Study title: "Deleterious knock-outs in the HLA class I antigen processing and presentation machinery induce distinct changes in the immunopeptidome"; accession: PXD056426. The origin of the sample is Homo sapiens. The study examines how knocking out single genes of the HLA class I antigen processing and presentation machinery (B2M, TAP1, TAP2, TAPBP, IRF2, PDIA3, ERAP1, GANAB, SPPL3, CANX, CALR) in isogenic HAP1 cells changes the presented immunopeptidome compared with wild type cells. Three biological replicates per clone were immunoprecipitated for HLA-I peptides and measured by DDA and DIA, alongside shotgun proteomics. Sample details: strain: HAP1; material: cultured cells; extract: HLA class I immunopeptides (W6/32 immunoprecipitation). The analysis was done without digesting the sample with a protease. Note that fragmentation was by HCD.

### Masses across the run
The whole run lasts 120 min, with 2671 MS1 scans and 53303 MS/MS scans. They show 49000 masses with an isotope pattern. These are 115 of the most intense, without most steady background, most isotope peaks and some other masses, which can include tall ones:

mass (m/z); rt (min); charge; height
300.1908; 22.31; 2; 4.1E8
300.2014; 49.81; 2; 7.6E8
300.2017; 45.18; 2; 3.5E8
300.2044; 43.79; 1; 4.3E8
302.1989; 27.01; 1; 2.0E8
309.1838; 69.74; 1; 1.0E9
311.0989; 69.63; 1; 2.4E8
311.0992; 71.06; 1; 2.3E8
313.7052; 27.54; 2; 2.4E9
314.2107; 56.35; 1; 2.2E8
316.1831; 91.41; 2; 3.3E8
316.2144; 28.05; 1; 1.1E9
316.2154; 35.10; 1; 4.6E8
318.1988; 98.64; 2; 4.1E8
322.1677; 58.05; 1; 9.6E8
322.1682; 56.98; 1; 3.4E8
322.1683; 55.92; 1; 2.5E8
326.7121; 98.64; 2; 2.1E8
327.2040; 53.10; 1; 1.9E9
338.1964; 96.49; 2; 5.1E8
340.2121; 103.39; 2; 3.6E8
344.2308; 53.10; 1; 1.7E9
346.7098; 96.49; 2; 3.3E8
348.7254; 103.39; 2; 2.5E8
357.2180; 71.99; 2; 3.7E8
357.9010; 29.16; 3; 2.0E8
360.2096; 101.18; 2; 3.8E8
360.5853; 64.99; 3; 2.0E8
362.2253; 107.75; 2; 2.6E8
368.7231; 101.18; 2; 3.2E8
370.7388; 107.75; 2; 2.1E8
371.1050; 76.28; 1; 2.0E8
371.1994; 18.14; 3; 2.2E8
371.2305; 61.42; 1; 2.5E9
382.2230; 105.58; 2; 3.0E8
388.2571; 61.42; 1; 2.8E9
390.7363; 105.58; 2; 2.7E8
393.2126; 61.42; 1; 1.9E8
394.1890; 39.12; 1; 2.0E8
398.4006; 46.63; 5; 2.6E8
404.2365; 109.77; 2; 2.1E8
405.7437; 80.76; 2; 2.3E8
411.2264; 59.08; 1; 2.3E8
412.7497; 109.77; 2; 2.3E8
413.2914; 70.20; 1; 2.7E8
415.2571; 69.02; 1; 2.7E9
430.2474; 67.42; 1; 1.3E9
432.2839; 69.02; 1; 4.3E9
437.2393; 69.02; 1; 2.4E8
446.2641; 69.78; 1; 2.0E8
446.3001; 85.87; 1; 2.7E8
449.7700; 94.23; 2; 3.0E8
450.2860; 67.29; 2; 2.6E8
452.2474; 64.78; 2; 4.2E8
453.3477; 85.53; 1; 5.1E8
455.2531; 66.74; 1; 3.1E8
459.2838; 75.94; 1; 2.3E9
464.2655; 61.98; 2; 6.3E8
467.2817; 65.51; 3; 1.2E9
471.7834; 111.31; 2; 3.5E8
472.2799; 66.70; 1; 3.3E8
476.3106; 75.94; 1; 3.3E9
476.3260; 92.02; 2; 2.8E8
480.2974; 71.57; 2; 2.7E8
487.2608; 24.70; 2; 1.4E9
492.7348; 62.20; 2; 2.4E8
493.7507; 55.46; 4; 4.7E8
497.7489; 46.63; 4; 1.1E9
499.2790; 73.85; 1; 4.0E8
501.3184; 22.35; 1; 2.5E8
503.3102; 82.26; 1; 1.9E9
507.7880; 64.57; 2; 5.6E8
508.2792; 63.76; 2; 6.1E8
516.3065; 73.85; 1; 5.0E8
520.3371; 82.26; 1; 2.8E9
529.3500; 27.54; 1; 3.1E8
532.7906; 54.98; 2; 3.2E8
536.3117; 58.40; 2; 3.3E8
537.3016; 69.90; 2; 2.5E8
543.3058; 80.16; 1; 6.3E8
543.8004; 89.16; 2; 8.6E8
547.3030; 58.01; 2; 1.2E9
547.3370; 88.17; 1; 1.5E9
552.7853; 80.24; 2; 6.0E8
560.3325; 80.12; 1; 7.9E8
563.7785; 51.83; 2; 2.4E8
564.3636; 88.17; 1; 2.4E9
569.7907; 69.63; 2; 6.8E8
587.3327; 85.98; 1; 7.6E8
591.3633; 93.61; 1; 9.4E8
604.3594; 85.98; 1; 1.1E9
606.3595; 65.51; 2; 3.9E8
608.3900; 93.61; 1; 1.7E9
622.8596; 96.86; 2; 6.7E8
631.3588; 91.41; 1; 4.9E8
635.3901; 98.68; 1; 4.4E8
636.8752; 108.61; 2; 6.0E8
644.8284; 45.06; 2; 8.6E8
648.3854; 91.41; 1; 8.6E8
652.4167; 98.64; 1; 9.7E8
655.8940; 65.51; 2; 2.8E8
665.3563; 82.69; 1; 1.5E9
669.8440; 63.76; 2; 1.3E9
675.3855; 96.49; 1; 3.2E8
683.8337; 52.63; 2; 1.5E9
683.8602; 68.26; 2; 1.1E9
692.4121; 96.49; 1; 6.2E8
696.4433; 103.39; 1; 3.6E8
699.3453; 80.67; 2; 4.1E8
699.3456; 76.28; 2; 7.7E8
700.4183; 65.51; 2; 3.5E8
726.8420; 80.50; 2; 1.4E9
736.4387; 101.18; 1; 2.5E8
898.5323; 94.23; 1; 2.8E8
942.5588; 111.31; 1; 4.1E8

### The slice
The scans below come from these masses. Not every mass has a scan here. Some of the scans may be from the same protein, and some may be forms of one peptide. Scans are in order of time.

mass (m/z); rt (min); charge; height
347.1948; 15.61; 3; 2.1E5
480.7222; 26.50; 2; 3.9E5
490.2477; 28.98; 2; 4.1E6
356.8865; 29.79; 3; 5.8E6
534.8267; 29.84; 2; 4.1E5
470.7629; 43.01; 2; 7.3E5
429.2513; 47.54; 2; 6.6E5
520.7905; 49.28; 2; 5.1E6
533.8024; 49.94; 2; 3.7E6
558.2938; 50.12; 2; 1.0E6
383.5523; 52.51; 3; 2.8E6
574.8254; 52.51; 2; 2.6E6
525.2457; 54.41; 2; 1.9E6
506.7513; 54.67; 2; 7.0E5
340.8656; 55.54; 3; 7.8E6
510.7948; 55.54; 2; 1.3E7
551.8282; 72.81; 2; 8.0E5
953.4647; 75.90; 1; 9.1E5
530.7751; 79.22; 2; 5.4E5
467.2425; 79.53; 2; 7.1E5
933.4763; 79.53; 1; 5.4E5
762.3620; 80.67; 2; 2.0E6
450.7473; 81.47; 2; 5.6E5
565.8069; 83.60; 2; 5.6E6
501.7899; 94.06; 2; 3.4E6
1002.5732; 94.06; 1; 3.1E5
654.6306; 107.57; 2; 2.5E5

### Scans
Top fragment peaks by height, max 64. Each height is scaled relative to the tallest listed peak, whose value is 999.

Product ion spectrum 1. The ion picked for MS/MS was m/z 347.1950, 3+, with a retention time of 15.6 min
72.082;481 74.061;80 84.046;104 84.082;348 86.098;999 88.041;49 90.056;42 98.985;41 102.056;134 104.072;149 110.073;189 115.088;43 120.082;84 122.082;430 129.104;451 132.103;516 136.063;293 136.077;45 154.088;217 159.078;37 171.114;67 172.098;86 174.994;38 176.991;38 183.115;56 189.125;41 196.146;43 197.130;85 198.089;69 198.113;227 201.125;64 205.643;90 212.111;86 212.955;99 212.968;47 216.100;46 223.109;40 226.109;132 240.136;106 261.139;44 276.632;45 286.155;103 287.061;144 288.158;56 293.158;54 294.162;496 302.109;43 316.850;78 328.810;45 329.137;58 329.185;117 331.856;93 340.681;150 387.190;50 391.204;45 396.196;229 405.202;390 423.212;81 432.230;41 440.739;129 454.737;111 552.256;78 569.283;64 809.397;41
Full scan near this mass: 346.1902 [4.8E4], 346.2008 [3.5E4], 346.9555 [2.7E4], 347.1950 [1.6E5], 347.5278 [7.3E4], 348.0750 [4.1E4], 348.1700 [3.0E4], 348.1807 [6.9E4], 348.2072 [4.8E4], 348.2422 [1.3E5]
What each peak is:
y1 +L 132.103
b2 +RE 286.155
b3 +H 423.212
b3²⁺ 212.111
b4 +E 552.256
b4²⁺ 276.632
b5²⁺ +K 340.681
b6 +E 809.397
b6²⁺ 405.202
b7²⁺ +V 454.737
b6-H2O²⁺ 396.196
internal EKE 387.190
imm V 72.082
imm E-H2O 84.046
imm K-NH3 84.082
imm L/I 86.098
imm E 102.056
imm H 110.073
Possible sequences:
* REHEKEVL (very likely, 90%)
Source protein: Stathmin (STMN1, P16949)

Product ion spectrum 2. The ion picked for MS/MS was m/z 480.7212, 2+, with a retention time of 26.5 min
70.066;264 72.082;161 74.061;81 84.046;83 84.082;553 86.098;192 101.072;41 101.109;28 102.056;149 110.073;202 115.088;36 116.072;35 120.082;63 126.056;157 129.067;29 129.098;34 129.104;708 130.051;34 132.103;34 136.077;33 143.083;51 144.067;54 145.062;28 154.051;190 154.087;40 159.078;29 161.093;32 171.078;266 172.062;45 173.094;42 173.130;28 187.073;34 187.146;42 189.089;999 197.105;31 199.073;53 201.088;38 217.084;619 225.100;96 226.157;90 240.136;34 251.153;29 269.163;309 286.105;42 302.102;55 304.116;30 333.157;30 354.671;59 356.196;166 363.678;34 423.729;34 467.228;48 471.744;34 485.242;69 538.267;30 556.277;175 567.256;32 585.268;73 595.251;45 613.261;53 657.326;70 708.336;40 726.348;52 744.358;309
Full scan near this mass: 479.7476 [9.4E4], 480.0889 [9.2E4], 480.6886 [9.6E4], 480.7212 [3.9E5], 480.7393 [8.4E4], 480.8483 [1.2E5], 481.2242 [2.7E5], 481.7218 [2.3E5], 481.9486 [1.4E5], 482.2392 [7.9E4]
What each peak is:
y1 +L 132.103
y2 +H 269.163
y3 +S 356.196
y4 +E 485.242
y5 +A 556.277
y6 +T 657.326
y7 +S 744.358
b2 +SE 217.084
b3 +S 304.116
y2-H2O 251.153
y4-H2O 467.228
y5-H2O 538.267
y7-H2O 726.348
y7-H2O²⁺ 363.678
b2-H2O 199.073
b3-H2O 286.105
a2 189.089
internal TA 173.094
internal SH-CO 197.105
internal AE 201.088
internal SH 225.100
imm T 74.061
imm E-H2O 84.046
imm L/I 86.098
imm E 102.056
imm H 110.073
Possible sequences:
* SESTAESHL (near certain, 99%)
Source protein: Protein chibby homolog 1 (CBY1, Q9Y3M2)

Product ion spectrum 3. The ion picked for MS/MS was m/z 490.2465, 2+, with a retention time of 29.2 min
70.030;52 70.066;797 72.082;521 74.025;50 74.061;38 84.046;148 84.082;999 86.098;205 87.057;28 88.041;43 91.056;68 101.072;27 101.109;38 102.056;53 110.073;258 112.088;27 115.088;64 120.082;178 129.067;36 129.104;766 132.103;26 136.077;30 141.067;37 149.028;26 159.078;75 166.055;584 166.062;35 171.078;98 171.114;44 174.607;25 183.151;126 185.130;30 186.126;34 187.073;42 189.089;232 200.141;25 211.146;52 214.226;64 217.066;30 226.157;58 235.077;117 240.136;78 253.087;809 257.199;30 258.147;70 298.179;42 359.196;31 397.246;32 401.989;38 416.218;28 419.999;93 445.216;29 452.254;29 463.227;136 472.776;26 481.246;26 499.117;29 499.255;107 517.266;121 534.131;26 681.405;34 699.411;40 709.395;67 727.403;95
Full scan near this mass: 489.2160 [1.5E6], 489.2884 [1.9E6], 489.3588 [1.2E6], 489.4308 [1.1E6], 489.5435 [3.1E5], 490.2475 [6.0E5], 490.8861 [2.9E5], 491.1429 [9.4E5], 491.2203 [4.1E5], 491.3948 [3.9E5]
What each peak is:
y1 +M(+15.99) 166.055
y2 +S 253.087
y4 +PI 463.227
b2 +KE 258.147
b3 +T 359.196
b4 +G 416.218
b5 +T 517.266
b7 +PI 727.403
y2-CH4SO 189.089
y2-H2O 235.077
y4-H2O 445.216
b2-H2O 240.136
b5-H2O 499.255
b7-H2O 709.395
a1 101.109
a7 699.411
prec-H2O²⁺ 481.246
internal TG-H2O 141.067
internal TG 159.078
internal PI-CO 183.151
internal PI 211.146
internal PIS 298.179
imm P 70.066
imm T 74.061
imm E-H2O 84.046
imm K-NH3 84.082
imm L/I 86.098
imm E 102.056
Possible sequences:
* KETGTPISM(+15.99) (near certain, 99%)
Source protein: DNA polymerase alpha catalytic subunit (POLA1, P09884)

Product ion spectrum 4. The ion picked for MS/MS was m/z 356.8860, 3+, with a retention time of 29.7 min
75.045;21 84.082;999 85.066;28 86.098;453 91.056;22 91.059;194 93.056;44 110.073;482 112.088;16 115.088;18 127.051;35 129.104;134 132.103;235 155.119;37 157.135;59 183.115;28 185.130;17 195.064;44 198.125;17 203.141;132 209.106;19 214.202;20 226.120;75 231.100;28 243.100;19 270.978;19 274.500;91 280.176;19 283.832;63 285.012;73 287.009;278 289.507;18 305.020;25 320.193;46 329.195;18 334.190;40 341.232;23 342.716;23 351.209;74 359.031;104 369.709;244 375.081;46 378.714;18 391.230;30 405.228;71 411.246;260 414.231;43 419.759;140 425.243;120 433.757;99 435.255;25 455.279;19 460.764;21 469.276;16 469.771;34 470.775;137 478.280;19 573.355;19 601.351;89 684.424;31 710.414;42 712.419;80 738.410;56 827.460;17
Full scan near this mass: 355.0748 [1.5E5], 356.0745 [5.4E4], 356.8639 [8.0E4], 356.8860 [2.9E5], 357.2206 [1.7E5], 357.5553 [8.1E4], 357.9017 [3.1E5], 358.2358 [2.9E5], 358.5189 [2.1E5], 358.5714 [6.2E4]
What each peak is:
y1 +L 132.103
y2 +A 203.141
y6²⁺ 378.714
y7²⁺ +I 435.255
y8²⁺ +A 470.775
b7²⁺ 433.757
b8²⁺ +A 469.276
y2-H2O 185.130
b2-NH3 183.115
b6-NH3 712.419
b7-NH3²⁺ 425.243
b8-NH3²⁺ 460.764
prec-NH3³⁺ 351.209
internal AIR 341.232
imm K-NH3 84.082
imm L/I 86.098
imm H 110.073
imm R-NH3 112.088
Possible sequences:
* KAIRPYHAL (near certain, 99%)
Source protein: GATOR1 complex protein NPRL3 (NPRL3, Q12980)

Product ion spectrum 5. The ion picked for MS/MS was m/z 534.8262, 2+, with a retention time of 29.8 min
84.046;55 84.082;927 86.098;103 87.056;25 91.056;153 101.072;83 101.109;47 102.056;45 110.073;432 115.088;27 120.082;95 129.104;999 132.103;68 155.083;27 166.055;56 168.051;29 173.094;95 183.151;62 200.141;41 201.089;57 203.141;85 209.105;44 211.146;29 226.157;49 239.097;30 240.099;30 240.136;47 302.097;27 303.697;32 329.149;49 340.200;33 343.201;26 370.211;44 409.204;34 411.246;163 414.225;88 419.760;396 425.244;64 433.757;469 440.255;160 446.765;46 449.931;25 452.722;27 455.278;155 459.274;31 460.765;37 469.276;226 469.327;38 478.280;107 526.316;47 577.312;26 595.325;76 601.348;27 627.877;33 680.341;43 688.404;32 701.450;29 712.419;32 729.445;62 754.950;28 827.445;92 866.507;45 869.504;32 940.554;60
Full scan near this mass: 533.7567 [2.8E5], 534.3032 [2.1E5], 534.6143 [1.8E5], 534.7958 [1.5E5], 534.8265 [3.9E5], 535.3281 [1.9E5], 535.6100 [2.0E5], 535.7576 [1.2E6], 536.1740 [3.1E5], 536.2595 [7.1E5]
The same neutral mass as scan 4, in a different charge state and at about the same time. Recurring here: that scan's b7²⁺, b8²⁺, y1 and y2.
What each peak is:
y1 +L 132.103
y2 +A 203.141
y3 +H 340.200
y7 869.504
b2 +KA 200.141
b4 +IR 469.327
b6 +PY 729.445
b7 +H 866.507
b7²⁺ 433.757
b8²⁺ +A 469.276
b6-NH3 712.419
b7-NH3²⁺ 425.244
b8-NH3²⁺ 460.765
a1 101.109
a6 701.450
prec-NH3²⁺ 526.316
imm K-NH3 84.082
imm L/I 86.098
imm H 110.073
Possible sequences:
* KAIRPYHAL (near certain, 99%)
Source protein: GATOR1 complex protein NPRL3 (NPRL3, Q12980)

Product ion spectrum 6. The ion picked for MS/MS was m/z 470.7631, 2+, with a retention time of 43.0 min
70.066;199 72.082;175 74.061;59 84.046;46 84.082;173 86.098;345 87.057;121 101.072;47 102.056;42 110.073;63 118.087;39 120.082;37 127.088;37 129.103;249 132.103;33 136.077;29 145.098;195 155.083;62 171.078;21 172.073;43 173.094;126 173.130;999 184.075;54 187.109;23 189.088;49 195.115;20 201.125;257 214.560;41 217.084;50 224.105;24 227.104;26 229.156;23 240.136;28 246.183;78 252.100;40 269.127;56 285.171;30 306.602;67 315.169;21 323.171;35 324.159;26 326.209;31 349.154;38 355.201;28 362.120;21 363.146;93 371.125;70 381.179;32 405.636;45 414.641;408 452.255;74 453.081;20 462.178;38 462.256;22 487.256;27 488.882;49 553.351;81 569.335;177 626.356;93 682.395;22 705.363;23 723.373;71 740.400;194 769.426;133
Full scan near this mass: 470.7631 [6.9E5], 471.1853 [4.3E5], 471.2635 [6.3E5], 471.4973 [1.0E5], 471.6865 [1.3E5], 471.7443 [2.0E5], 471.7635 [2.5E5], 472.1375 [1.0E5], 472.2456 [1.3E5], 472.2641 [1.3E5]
What each peak is:
y1 +V 118.087
y2 +K 246.183
y5 +PPE 569.335
y5²⁺ 285.171
y6 +G 626.356
y7 +N 740.400
b2 +SL 201.125
b3 +N 315.169
y2-NH3 229.156
y7-NH3 723.373
a2 173.130
internal GP-CO 127.088
internal GP 155.083
internal NG 172.073
internal PP 195.115
internal PE 227.104
internal NGP 269.127
internal PPE 324.159
internal PEK 355.201
internal GPPE 381.179
internal PPEK 452.255
imm P 70.066
imm V 72.082
imm E-H2O 84.046
imm K-NH3 84.082
imm L/I 86.098
imm N 87.057
imm E 102.056
Possible sequences:
* SLNGPPEKV (near certain, 99%)
Source protein: Putative ATP-dependent RNA helicase DHX57 (DHX57, Q6P158)

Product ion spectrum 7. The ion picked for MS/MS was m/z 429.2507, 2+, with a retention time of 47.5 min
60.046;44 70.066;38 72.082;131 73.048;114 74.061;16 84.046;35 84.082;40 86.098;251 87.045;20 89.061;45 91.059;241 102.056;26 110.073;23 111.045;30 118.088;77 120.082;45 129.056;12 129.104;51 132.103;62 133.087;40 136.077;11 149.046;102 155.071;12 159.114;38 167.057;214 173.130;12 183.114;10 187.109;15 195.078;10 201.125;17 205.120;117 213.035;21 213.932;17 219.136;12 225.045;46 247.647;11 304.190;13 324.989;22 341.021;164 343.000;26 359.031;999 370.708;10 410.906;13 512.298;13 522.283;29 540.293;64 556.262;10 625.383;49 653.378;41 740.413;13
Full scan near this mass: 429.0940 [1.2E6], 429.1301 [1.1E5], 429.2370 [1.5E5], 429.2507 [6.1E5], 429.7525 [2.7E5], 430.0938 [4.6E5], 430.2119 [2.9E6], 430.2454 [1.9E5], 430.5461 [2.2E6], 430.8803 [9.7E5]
What each peak is:
y1 +V 118.088
y2 +S 205.120
b6 540.293
b7 +L 653.378
b8 +S 740.413
b8²⁺ 370.708
y2-H2O 187.109
b6-H2O 522.283
a6 512.298
a7 625.383
imm S 60.046
imm P 70.066
imm V 72.082
imm T 74.061
imm L/I 86.098
Possible sequences:
* RAGPGTLSV (very likely, 90%)
Source protein: Filamin-B (FLNB, O75369)

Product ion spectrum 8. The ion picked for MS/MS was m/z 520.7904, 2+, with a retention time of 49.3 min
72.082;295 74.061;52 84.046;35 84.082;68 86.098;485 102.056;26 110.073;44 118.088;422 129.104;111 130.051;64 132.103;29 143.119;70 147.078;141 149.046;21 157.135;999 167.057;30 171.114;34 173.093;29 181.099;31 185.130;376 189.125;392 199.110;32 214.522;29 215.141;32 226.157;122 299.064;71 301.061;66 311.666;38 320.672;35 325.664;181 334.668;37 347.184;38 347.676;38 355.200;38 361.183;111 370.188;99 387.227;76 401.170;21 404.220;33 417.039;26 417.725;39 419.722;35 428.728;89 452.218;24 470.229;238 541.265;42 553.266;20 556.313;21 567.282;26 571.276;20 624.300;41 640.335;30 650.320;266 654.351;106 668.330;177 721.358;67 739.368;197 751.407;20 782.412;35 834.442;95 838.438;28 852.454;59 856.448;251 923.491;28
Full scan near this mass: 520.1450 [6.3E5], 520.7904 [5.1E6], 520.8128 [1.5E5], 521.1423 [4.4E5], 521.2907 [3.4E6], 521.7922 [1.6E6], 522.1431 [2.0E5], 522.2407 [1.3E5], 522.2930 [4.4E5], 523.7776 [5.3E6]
What each peak is:
y1 +V 118.088
y2 +A 189.125
y4 +PT 387.227
y8 856.448
y8²⁺ 428.728
b2 +AL 185.130
b6 654.351
b7 +P 751.407
b8 +T 852.454
b9 +A 923.491
y2-H2O 171.114
y8-H2O 838.438
y8-H2O²⁺ 419.722
b8-H2O 834.442
b8-H2O²⁺ 417.725
a2 157.135
internal TA 173.093
internal PT-H2O 181.099
internal PT 199.110
internal PK 226.157
internal PKE 355.200
internal PKED 470.229
internal PKEDP 567.282
internal PKEDPT 668.330
imm V 72.082
imm T 74.061
imm E-H2O 84.046
imm K-NH3 84.082
imm L/I 86.098
imm E 102.056
Possible sequences:
* ALPKEDPTAV (near certain, 99%)
Source protein: Coatomer subunit gamma-1 (COPG1, Q9Y678)

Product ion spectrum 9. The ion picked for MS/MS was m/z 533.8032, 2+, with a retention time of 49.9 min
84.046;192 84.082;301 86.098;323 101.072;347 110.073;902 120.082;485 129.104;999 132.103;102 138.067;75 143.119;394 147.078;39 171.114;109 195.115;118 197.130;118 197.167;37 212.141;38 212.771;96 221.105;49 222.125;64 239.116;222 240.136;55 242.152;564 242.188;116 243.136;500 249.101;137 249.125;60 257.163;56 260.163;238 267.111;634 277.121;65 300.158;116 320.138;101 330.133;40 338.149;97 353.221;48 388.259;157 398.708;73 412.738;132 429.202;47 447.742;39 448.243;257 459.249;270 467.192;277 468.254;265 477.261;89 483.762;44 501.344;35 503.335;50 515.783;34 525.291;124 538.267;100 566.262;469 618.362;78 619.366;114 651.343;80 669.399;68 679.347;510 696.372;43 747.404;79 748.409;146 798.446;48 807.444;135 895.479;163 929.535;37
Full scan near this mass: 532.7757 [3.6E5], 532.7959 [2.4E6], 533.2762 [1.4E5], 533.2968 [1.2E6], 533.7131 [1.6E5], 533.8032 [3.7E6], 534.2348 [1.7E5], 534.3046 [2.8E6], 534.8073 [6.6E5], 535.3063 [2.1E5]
What each peak is:
y1 +L 132.103
y2 +Q 260.163
y3 +K 388.259
y4 +L 501.344
y8 929.535
b2 +HE 267.111
b3 +A 338.149
b4 +E 467.192
b5 +V 566.262
b6 +L 679.347
b7 +K 807.444
b8²⁺ +Q 468.254
y2-H2O 242.152
y2-NH3 243.136
b2-H2O 249.101
b3-H2O 320.138
b8-H2O²⁺ 459.249
a2 239.116
a5 538.267
a6 651.343
prec-NH3²⁺ 525.291
internal LK 242.188
internal KQ 257.163
internal AEV 300.158
internal EAE 330.133
internal EAEV 429.202
imm E-H2O 84.046
imm K-NH3 84.082
imm L/I 86.098
imm Q 101.072
imm H 110.073
Possible sequences:
* HEAEVLKQL (near certain, 99%)
Source protein: Stathmin (STMN1, P16949)

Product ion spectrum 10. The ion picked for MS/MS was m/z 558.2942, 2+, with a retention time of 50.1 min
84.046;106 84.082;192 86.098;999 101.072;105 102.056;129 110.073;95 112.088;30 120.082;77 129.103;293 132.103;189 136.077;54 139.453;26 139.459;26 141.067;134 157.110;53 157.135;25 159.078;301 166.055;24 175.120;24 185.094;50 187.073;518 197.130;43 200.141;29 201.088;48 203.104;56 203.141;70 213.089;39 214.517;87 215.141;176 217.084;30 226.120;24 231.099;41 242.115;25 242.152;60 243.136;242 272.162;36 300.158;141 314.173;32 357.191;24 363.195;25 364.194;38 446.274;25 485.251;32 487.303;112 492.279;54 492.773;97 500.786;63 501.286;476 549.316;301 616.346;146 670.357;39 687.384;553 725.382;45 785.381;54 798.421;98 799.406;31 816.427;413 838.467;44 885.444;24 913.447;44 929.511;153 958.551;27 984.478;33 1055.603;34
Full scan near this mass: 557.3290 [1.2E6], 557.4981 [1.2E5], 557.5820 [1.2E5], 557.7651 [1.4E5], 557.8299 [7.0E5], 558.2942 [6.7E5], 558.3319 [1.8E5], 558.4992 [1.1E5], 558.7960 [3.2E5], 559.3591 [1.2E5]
What each peak is:
y1 +L 132.103
y2 +A 203.141
y4 +RQ 487.303
y5 +E 616.346
y6 +A 687.384
y7 +E 816.427
y8 +L 929.511
b2 +GE 187.073
b3 +L 300.158
b7 785.381
b8 +Q 913.447
b9 +A 984.478
y3-NH3 314.173
y6-NH3 670.357
y7-H2O 798.421
y7-NH3 799.406
a2 159.078
a3 272.162
a8 885.444
internal EA 201.088
internal EL-CO 215.141
internal EL 243.136
internal AER 357.191
internal AERQ 485.251
imm E-H2O 84.046
imm L/I 86.098
imm Q 101.072
imm E 102.056
imm R-NH3 112.088
Possible sequences:
* GELEAERQAL (near certain, 99%)
Source protein: Protein Daple (CCDC88C, Q9P219)

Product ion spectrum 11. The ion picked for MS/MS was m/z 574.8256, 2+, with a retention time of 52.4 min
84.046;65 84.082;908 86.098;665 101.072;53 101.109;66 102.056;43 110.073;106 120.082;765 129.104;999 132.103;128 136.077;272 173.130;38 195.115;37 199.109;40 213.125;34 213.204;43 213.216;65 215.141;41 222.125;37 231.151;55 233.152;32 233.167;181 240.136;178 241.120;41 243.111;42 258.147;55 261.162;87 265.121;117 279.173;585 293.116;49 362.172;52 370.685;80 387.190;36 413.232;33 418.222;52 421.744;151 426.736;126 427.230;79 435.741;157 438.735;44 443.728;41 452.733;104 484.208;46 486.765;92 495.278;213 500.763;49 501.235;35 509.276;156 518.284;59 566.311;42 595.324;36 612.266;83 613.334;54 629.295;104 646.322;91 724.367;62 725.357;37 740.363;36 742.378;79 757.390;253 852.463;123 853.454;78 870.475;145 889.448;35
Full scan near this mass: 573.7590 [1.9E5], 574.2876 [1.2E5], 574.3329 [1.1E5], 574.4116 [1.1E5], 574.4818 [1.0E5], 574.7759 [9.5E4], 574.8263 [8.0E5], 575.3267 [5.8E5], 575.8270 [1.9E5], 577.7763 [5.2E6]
What each peak is:
y1 +L 132.103
y2 +F 279.173
b2 +KE 258.147
b3 +E 387.190
b4 +N 501.235
b5 +Q 629.295
b6 +K 757.390
b7 +I 870.475
b7²⁺ 435.741
b8²⁺ +F 509.276
y2-H2O 261.162
b2-H2O 240.136
b2-NH3 241.120
b4-NH3 484.208
b5-NH3 612.266
b6-NH3 740.363
b6-NH3²⁺ 370.685
b7-H2O 852.463
b7-NH3 853.454
b7-H2O²⁺ 426.736
b7-NH3²⁺ 427.230
b8-NH3²⁺ 500.763
a1 101.109
prec-NH3²⁺ 566.311
internal NQ 243.111
imm E-H2O 84.046
imm K-NH3 84.082
imm L/I 86.098
imm Q 101.072
imm E 102.056
imm F 120.082
Possible sequences:
* KEENQKIFL (near certain, 99%)
Source protein: Tubby-related protein 3 (TULP3, O75386)

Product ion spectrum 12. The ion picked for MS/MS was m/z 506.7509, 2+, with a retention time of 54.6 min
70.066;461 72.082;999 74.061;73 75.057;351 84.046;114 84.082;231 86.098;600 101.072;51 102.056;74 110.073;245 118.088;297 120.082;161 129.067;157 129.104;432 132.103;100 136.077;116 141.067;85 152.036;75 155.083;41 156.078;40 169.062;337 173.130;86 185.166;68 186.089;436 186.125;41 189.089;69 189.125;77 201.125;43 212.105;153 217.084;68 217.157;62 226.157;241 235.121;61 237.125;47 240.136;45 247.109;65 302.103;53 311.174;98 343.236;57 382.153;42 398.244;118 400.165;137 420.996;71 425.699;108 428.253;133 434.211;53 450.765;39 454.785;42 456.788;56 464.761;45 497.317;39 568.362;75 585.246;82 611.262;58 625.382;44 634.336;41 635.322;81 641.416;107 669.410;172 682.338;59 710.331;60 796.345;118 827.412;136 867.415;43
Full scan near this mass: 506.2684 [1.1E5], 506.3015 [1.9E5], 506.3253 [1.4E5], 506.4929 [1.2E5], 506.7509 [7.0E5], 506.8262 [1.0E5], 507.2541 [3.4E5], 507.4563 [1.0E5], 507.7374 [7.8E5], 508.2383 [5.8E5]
What each peak is:
y1 +V 118.088
y2 +V 217.157
y4 +PN 428.253
y7 +FDH 827.412
b2 +GQ 186.089
b5 +FDH 585.246
b7 +PN 796.345
b2-NH3 169.062
internal PNV 311.174
internal FDH 400.165
imm P 70.066
imm V 72.082
imm Q-NH3 84.046
imm Q 101.072
imm H 110.073
imm F 120.082
Possible sequences:
* GQFDHPNVV (near certain, 99%)
Source protein: Ephrin type-A receptor 7 (EPHA7, Q15375)

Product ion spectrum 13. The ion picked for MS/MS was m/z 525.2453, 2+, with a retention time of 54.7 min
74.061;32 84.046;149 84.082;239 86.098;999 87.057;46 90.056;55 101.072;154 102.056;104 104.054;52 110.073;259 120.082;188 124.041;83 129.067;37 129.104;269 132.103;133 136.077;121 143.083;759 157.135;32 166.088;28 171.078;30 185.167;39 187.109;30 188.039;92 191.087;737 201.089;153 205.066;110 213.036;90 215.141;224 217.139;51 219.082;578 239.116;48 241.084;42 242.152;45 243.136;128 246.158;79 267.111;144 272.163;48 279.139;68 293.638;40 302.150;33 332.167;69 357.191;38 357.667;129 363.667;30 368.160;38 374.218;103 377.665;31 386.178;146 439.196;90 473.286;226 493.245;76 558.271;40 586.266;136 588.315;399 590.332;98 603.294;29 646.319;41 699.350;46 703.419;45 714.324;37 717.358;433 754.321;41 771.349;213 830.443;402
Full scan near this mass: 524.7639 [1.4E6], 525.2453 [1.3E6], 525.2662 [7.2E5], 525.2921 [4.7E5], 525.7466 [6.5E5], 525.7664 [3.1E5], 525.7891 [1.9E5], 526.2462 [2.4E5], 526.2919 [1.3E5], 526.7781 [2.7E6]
What each peak is:
y1 +L 132.103
y2 +M(+15.99) 279.139
b2 +HE 267.111
b3 +T 368.160
b4 +A 439.196
b5 +F 586.266
b5²⁺ 293.638
b6 +Q 714.324
b6²⁺ 357.667
b7 +G 771.349
b7²⁺ 386.178
y2-CH4SO 215.141
y3-CH4SO 272.163
b7-NH3 754.321
b7-NH3²⁺ 377.665
a2 239.116
a5 558.271
prec-CH4SO²⁺ 493.245
imm T 74.061
imm E-H2O 84.046
imm L/I 86.098
imm Q 101.072
imm E 102.056
imm M 104.054
imm H 110.073
imm F 120.082
Possible sequences:
* HETAFQGM(+15.99)L (near certain, 99%)
Source protein: Induced myeloid leukemia cell differentiation protein Mcl-1 (MCL1, Q07820)

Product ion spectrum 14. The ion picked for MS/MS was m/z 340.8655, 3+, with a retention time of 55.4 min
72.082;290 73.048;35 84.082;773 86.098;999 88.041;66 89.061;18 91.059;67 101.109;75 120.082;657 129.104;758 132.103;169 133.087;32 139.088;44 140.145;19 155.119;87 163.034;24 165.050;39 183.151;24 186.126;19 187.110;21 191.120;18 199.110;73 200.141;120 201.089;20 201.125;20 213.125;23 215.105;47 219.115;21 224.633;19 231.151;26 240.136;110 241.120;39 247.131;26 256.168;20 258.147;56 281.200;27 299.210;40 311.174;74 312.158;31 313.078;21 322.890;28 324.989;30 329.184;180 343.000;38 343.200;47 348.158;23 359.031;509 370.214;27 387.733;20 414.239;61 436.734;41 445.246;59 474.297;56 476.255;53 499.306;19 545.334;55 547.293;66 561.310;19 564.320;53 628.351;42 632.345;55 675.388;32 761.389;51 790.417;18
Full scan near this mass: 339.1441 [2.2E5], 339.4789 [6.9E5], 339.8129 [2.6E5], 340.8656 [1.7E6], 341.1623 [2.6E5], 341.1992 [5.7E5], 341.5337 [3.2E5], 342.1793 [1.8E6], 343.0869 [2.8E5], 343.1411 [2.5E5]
What each peak is:
y1 +L 132.103
y2 +D 247.131
y4 +KV 474.297
y5 +A 545.334
b2 +KE 258.147
b3 +A 329.184
b4 +F 476.255
b5 +A 547.293
b6 +K 675.388
b7²⁺ +V 387.733
b8²⁺ +D 445.246
b2-H2O 240.136
b2-NH3 241.120
b3-H2O 311.174
b3-NH3 312.158
b8-NH3²⁺ 436.734
a1 101.109
internal VD-CO 187.110
internal AF-CO 191.120
internal AK 200.141
internal EA 201.089
internal VD 215.105
internal AF 219.115
internal AKV 299.210
internal KVD 343.200
internal EAF 348.158
internal AKVD 414.239
imm V 72.082
imm K-NH3 84.082
imm L/I 86.098
imm D 88.041
imm F 120.082
Possible sequences:
* KEAFAKVDL (near certain, 99%)
Source protein: Plastin-3 (PLS3, P13797)

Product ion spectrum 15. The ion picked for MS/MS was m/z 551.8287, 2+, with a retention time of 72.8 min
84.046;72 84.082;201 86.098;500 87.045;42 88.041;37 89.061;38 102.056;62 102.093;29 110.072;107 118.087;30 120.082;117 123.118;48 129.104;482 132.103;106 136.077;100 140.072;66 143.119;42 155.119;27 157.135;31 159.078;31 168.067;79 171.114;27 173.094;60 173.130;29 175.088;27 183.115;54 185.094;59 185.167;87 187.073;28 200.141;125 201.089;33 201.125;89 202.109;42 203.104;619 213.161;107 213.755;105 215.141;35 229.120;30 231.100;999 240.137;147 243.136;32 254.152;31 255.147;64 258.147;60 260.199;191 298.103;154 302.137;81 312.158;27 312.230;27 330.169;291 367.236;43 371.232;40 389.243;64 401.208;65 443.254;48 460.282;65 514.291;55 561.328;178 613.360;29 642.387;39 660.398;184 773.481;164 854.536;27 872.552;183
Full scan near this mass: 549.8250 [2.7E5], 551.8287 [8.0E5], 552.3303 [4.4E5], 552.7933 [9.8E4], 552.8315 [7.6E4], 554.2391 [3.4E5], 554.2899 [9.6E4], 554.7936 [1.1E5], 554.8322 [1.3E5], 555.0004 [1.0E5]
What each peak is:
y1 +L 132.103
y2 +K 260.199
y3 +E 389.243
y4 +A 460.282
y5 +T 561.328
y6 +V 660.398
y7 +L 773.481
y8 +V 872.552
b2 +TE 231.100
b3 +V 330.169
b4 +L 443.254
y3-H2O 371.232
y6-H2O 642.387
y8-H2O 854.536
b3-H2O 312.158
a2 203.104
internal TA 173.094
internal VT-CO 173.130
internal VT-H2O 183.115
internal VL-CO 185.167
internal AE 201.089
internal VT 201.125
internal VL 213.161
internal EV 229.120
internal EK-H2O 240.137
internal EK 258.147
internal TAE 302.137
internal VLV 312.230
internal VTAE 401.208
imm E-H2O 84.046
imm K-NH3 84.082
imm L/I 86.098
imm E 102.056
Possible sequences:
* TEVLVTAEKL (near certain, 99%)
Source protein: Protein angel homolog 2 (ANGEL2, Q5VTE6)

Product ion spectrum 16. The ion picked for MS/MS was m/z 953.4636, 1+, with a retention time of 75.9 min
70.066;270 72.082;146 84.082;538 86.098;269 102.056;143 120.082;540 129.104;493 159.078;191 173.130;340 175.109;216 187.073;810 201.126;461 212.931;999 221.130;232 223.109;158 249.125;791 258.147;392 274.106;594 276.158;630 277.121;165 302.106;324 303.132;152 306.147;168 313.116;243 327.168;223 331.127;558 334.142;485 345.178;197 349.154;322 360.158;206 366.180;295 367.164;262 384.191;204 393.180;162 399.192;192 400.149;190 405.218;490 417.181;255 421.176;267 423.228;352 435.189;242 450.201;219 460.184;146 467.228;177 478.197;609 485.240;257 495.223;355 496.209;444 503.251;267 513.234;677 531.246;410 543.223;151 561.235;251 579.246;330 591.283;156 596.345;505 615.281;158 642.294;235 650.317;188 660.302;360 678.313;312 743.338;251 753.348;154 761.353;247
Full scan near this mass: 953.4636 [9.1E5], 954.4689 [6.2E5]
What each peak is:
y2 +GV 175.109
y3 +T 276.158
y4 +F 423.228
y8 753.348
b2 +SL 201.126
b3 +G 258.147
b4 +S 345.178
b6 +GE 531.246
b7 +F 678.313
y4-H2O 405.218
y6-H2O 591.283
b5-H2O 384.191
b6-H2O 513.234
b7-H2O 660.302
b8-H2O 761.353
a2 173.130
a6 503.251
a7 650.317
internal SGE 274.106
internal FTG 306.147
internal GSGE 331.127
internal GEF 334.142
internal SGEF 421.176
internal GEFT 435.189
imm V 72.082
imm L/I 86.098
imm E 102.056
imm F 120.082
Possible sequences:
* SLGSGEFTGV (near certain, 99%)
Source protein: Epidermal growth factor receptor substrate 15-like 1 (EPS15L1, Q9UBC2)

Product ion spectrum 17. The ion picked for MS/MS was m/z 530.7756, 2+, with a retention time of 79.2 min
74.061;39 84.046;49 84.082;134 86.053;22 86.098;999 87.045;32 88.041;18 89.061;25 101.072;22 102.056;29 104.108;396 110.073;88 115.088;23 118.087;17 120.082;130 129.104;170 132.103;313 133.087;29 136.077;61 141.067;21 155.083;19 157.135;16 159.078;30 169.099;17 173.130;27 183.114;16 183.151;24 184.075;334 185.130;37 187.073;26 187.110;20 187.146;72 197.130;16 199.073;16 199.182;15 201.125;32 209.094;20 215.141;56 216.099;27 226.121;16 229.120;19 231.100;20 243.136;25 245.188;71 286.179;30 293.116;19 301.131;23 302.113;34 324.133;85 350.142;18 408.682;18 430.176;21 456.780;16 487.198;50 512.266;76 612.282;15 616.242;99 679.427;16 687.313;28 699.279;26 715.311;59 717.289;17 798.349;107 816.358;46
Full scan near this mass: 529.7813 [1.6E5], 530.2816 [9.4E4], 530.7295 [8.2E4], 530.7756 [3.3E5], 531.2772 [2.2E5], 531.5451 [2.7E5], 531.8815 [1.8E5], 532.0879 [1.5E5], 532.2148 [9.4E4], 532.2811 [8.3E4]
What each peak is:
y1 +L 132.103
y2 +L 245.188
b2 +GE 187.073
b3 +H 324.133
b4 +Y 487.198
b5 +E 616.242
b6 +V 715.311
b7 +T 816.358
b7²⁺ 408.682
b7-H2O 798.349
a2 159.078
a6 687.313
internal VT-CO 173.130
internal VT-H2O 183.114
internal TL-CO 187.146
internal TL-H2O 197.130
internal VT 201.125
internal TL 215.141
internal EV 229.120
internal YE 293.116
internal HY 301.131
internal EHY 430.176
imm T 74.061
imm E-H2O 84.046
imm L/I 86.098
imm E 102.056
imm H 110.073
imm Y 136.077
Possible sequences:
* GEHYEVTLL (near certain, 99%)
Source protein: Dipeptidyl peptidase 9 (DPP9, Q86TI2)

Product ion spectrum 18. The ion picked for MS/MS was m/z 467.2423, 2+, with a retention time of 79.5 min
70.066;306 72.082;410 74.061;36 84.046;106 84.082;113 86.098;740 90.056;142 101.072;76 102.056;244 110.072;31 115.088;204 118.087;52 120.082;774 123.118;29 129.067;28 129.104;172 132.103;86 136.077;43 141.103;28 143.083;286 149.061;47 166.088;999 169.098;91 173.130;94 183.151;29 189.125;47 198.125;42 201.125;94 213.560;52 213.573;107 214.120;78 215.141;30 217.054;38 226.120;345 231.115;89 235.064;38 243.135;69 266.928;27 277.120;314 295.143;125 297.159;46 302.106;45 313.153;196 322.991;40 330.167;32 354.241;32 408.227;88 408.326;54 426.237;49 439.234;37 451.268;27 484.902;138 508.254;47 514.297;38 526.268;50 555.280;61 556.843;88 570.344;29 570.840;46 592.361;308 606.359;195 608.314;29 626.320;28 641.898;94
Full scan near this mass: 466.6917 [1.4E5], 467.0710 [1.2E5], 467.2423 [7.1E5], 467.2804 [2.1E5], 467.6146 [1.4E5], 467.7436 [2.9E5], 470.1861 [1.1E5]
What each peak is:
y1 +F 166.088
b2 +AA 143.083
b3 +A 214.120
b5 +PQ 439.234
b6 +S 526.268
y2-H2O 277.120
b6-H2O 508.254
a2 115.088
internal AP-CO 141.103
internal AP 169.098
internal SL-CO 173.130
internal PQ-CO 198.125
internal SL 201.125
internal LE-CO 215.141
internal PQ 226.120
internal LE 243.135
internal PQS-H2O 295.143
internal APQ 297.159
internal PQS 313.153
internal SLE 330.167
internal PQSL 426.237
internal PQSLE 555.280
imm P 70.066
imm E-H2O 84.046
imm L/I 86.098
imm Q 101.072
imm E 102.056
imm F 120.082
Possible sequences:
* AAAPQSLEF (near certain, 99%)
Source protein: FLYWCH-type zinc finger-containing protein 1 (FLYWCH1, Q4VC44)

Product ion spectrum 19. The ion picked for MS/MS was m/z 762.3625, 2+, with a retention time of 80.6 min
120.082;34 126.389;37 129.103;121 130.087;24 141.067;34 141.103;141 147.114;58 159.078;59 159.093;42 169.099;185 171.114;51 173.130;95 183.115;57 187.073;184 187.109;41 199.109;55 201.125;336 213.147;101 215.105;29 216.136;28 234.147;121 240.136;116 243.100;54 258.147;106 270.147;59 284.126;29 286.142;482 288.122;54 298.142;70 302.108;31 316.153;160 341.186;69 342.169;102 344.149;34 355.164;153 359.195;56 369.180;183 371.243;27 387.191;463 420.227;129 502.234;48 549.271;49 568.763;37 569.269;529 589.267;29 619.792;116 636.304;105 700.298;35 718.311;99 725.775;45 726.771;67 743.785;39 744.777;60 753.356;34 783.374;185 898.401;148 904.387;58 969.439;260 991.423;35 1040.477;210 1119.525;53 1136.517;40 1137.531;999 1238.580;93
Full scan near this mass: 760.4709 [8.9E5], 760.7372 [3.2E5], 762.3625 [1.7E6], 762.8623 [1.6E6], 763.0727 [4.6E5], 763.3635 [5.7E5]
What each peak is: none
Possible sequences: no confident match

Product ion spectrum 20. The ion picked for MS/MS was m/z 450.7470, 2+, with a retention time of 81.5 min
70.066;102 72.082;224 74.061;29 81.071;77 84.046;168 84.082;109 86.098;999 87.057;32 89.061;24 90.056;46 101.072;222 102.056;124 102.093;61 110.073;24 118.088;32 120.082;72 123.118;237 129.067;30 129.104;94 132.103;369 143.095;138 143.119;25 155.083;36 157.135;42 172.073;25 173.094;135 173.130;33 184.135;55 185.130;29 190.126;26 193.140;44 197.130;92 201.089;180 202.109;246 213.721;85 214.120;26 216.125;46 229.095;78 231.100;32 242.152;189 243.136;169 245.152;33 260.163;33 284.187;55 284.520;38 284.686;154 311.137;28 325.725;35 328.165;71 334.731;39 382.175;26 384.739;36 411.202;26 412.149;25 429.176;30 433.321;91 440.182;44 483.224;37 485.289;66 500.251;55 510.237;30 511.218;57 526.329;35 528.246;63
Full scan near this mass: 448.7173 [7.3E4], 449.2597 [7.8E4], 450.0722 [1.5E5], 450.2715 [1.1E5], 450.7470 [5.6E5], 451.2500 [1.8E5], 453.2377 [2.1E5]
What each peak is:
y1 +L 132.103
y2 +Q 260.163
b2 +AE 201.089
b5 +NGG 429.176
b6 +V 528.246
y2-H2O 242.152
y2-NH3 243.136
b5-NH3 412.149
b6-H2O 510.237
b6-NH3 511.218
a2 173.094
a6 500.251
internal GGV 214.120
internal NGG 229.095
internal NGGV 328.165
imm V 72.082
imm E-H2O 84.046
imm L/I 86.098
imm N 87.057
imm Q 101.072
imm E 102.056
Possible sequences:
* AENGGVLQL (near certain, 99%)
Source protein: NHS-like protein 3 (NHSL3, Q9P206)

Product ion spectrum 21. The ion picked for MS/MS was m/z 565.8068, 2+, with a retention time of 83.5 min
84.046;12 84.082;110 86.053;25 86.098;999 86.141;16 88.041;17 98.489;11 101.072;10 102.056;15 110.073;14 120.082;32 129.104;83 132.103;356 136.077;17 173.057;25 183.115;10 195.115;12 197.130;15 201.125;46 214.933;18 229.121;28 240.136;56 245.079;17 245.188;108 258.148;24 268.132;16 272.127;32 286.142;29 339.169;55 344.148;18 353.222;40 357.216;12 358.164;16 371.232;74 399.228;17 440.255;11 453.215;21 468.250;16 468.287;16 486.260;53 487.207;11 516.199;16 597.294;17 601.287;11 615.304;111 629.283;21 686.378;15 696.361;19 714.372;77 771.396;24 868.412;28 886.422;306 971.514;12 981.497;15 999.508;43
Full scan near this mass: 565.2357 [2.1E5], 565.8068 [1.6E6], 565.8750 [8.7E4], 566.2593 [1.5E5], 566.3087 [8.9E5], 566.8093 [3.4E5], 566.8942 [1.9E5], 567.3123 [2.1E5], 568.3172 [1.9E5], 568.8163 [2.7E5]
What each peak is:
y1 +L 132.103
y2 +L 245.188
b2 +KE 258.148
b3 +I 371.232
b4 +D 486.260
b5 +E 615.304
b6 +V 714.372
b7 +G 771.396
b8 +D 886.422
b9 +L 999.508
y4-H2O 399.228
b2-H2O 240.136
b3-H2O 353.222
b4-H2O 468.250
b5-H2O 597.294
b6-H2O 696.361
b8-H2O 868.412
b9-H2O 981.497
a6 686.378
a9 971.514
internal GD 173.057
internal ID-CO 201.125
internal ID 229.121
internal DE 245.079
internal EVG-H2O 268.132
internal VGD 272.127
internal EVG 286.142
internal DEV 344.148
internal EID 358.164
internal EIDE 487.207
imm E-H2O 84.046
imm K-NH3 84.082
imm L/I 86.098
imm D 88.041
imm E 102.056
Possible sequences:
* KEIDEVGDLL (near certain, 99%)
Source protein: Serine palmitoyltransferase 2 (SPTLC2, O15270)

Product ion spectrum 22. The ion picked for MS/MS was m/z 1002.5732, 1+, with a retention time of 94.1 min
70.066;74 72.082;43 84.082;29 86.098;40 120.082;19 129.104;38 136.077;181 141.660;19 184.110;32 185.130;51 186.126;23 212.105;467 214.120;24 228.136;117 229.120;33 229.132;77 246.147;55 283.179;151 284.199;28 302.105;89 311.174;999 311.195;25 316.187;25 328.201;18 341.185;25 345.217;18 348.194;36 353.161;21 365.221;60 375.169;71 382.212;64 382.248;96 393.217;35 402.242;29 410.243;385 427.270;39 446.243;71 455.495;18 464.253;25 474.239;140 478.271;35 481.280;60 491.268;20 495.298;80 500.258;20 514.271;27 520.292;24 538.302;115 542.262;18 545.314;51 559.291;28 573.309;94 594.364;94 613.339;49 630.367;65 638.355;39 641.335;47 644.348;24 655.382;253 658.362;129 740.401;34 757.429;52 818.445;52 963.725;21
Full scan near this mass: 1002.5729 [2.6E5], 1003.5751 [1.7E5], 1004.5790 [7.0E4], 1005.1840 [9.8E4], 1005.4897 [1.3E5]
What each peak is:
y2 +QV 246.147
y3 +V 345.217
y6 +PNV 655.382
y7 +Y 818.445
b2 +AL 185.130
b3 +Y 348.194
b5 +PN 559.291
b6 +V 658.362
b7 +V 757.429
y2-H2O 228.136
y6-NH3 638.355
b5-NH3 542.262
b6-NH3 641.335
b7-NH3 740.401
a6 630.367
internal PNV 311.174
internal YPN 375.169
internal PNVV 410.243
internal YPNV 474.239
internal PNVVQ 538.302
imm P 70.066
imm V 72.082
imm L/I 86.098
imm Y 136.077
Possible sequences:
* ALYPNVVQV (near certain, 99%)
Source protein: Putative ATP-dependent RNA helicase DHX57 (DHX57, Q6P158)

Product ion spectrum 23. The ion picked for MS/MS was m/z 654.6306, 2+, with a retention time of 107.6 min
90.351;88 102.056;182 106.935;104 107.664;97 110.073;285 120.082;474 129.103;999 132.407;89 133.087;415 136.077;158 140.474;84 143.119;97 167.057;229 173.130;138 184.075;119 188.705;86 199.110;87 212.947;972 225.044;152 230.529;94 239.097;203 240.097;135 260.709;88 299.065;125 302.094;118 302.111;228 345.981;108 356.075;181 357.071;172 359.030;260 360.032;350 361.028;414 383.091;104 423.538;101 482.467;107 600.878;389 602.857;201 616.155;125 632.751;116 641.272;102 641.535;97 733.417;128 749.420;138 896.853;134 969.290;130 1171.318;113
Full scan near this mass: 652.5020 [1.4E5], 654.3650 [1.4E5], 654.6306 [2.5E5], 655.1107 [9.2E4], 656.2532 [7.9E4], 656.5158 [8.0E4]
What each peak is: none
Possible sequences: no confident match

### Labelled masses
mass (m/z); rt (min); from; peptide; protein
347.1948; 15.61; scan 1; REHEKEVL; STMN1
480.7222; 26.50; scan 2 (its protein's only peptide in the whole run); SESTAESHL; CBY1 (rests on one peptide)
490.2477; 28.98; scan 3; KETGTPISM(+15.99); POLA1
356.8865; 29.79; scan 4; KAIRPYHAL; NPRL3
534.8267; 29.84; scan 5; KAIRPYHAL; NPRL3
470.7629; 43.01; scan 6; SLNGPPEKV; DHX57
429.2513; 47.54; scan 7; RAGPGTLSV; FLNB
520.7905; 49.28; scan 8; ALPKEDPTAV; COPG1
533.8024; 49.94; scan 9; HEAEVLKQL; STMN1
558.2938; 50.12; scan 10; GELEAERQAL; CCDC88C
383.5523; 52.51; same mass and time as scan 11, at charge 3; KEENQKIFL; TULP3
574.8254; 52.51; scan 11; KEENQKIFL; TULP3
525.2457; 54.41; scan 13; HETAFQGM(+15.99)L; MCL1
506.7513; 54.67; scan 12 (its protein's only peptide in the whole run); GQFDHPNVV; EPHA7 (rests on one peptide)
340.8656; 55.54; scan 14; KEAFAKVDL; PLS3
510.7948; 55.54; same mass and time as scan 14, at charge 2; KEAFAKVDL; PLS3
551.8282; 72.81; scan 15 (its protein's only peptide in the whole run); TEVLVTAEKL; ANGEL2 (rests on one peptide)
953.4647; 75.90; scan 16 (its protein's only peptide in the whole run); SLGSGEFTGV; EPS15L1 (rests on one peptide)
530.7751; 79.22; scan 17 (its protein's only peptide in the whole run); GEHYEVTLL; DPP9 (rests on one peptide)
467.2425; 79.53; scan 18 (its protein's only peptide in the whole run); AAAPQSLEF; FLYWCH1 (rests on one peptide)
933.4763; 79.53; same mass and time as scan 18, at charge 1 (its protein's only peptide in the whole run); AAAPQSLEF; FLYWCH1 (rests on one peptide)
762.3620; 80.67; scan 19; no label; -
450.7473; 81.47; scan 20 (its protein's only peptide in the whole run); AENGGVLQL; NHSL3 (rests on one peptide)
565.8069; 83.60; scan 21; KEIDEVGDLL; SPTLC2
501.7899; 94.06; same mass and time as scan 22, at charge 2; ALYPNVVQV; DHX57
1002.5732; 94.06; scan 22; ALYPNVVQV; DHX57
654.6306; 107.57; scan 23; no label; -

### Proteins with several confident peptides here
- Scans 1 and 9: 2 peptides of Stathmin (STMN1, P16949). These scans cover residues 64-72 and 76-83 of its 149 residues.
- Scans 6 and 22: 2 peptides of Putative ATP-dependent RNA helicase DHX57 (DHX57, Q6P158). These scans cover residues 585-593 and 1220-1228 of its 1386 residues.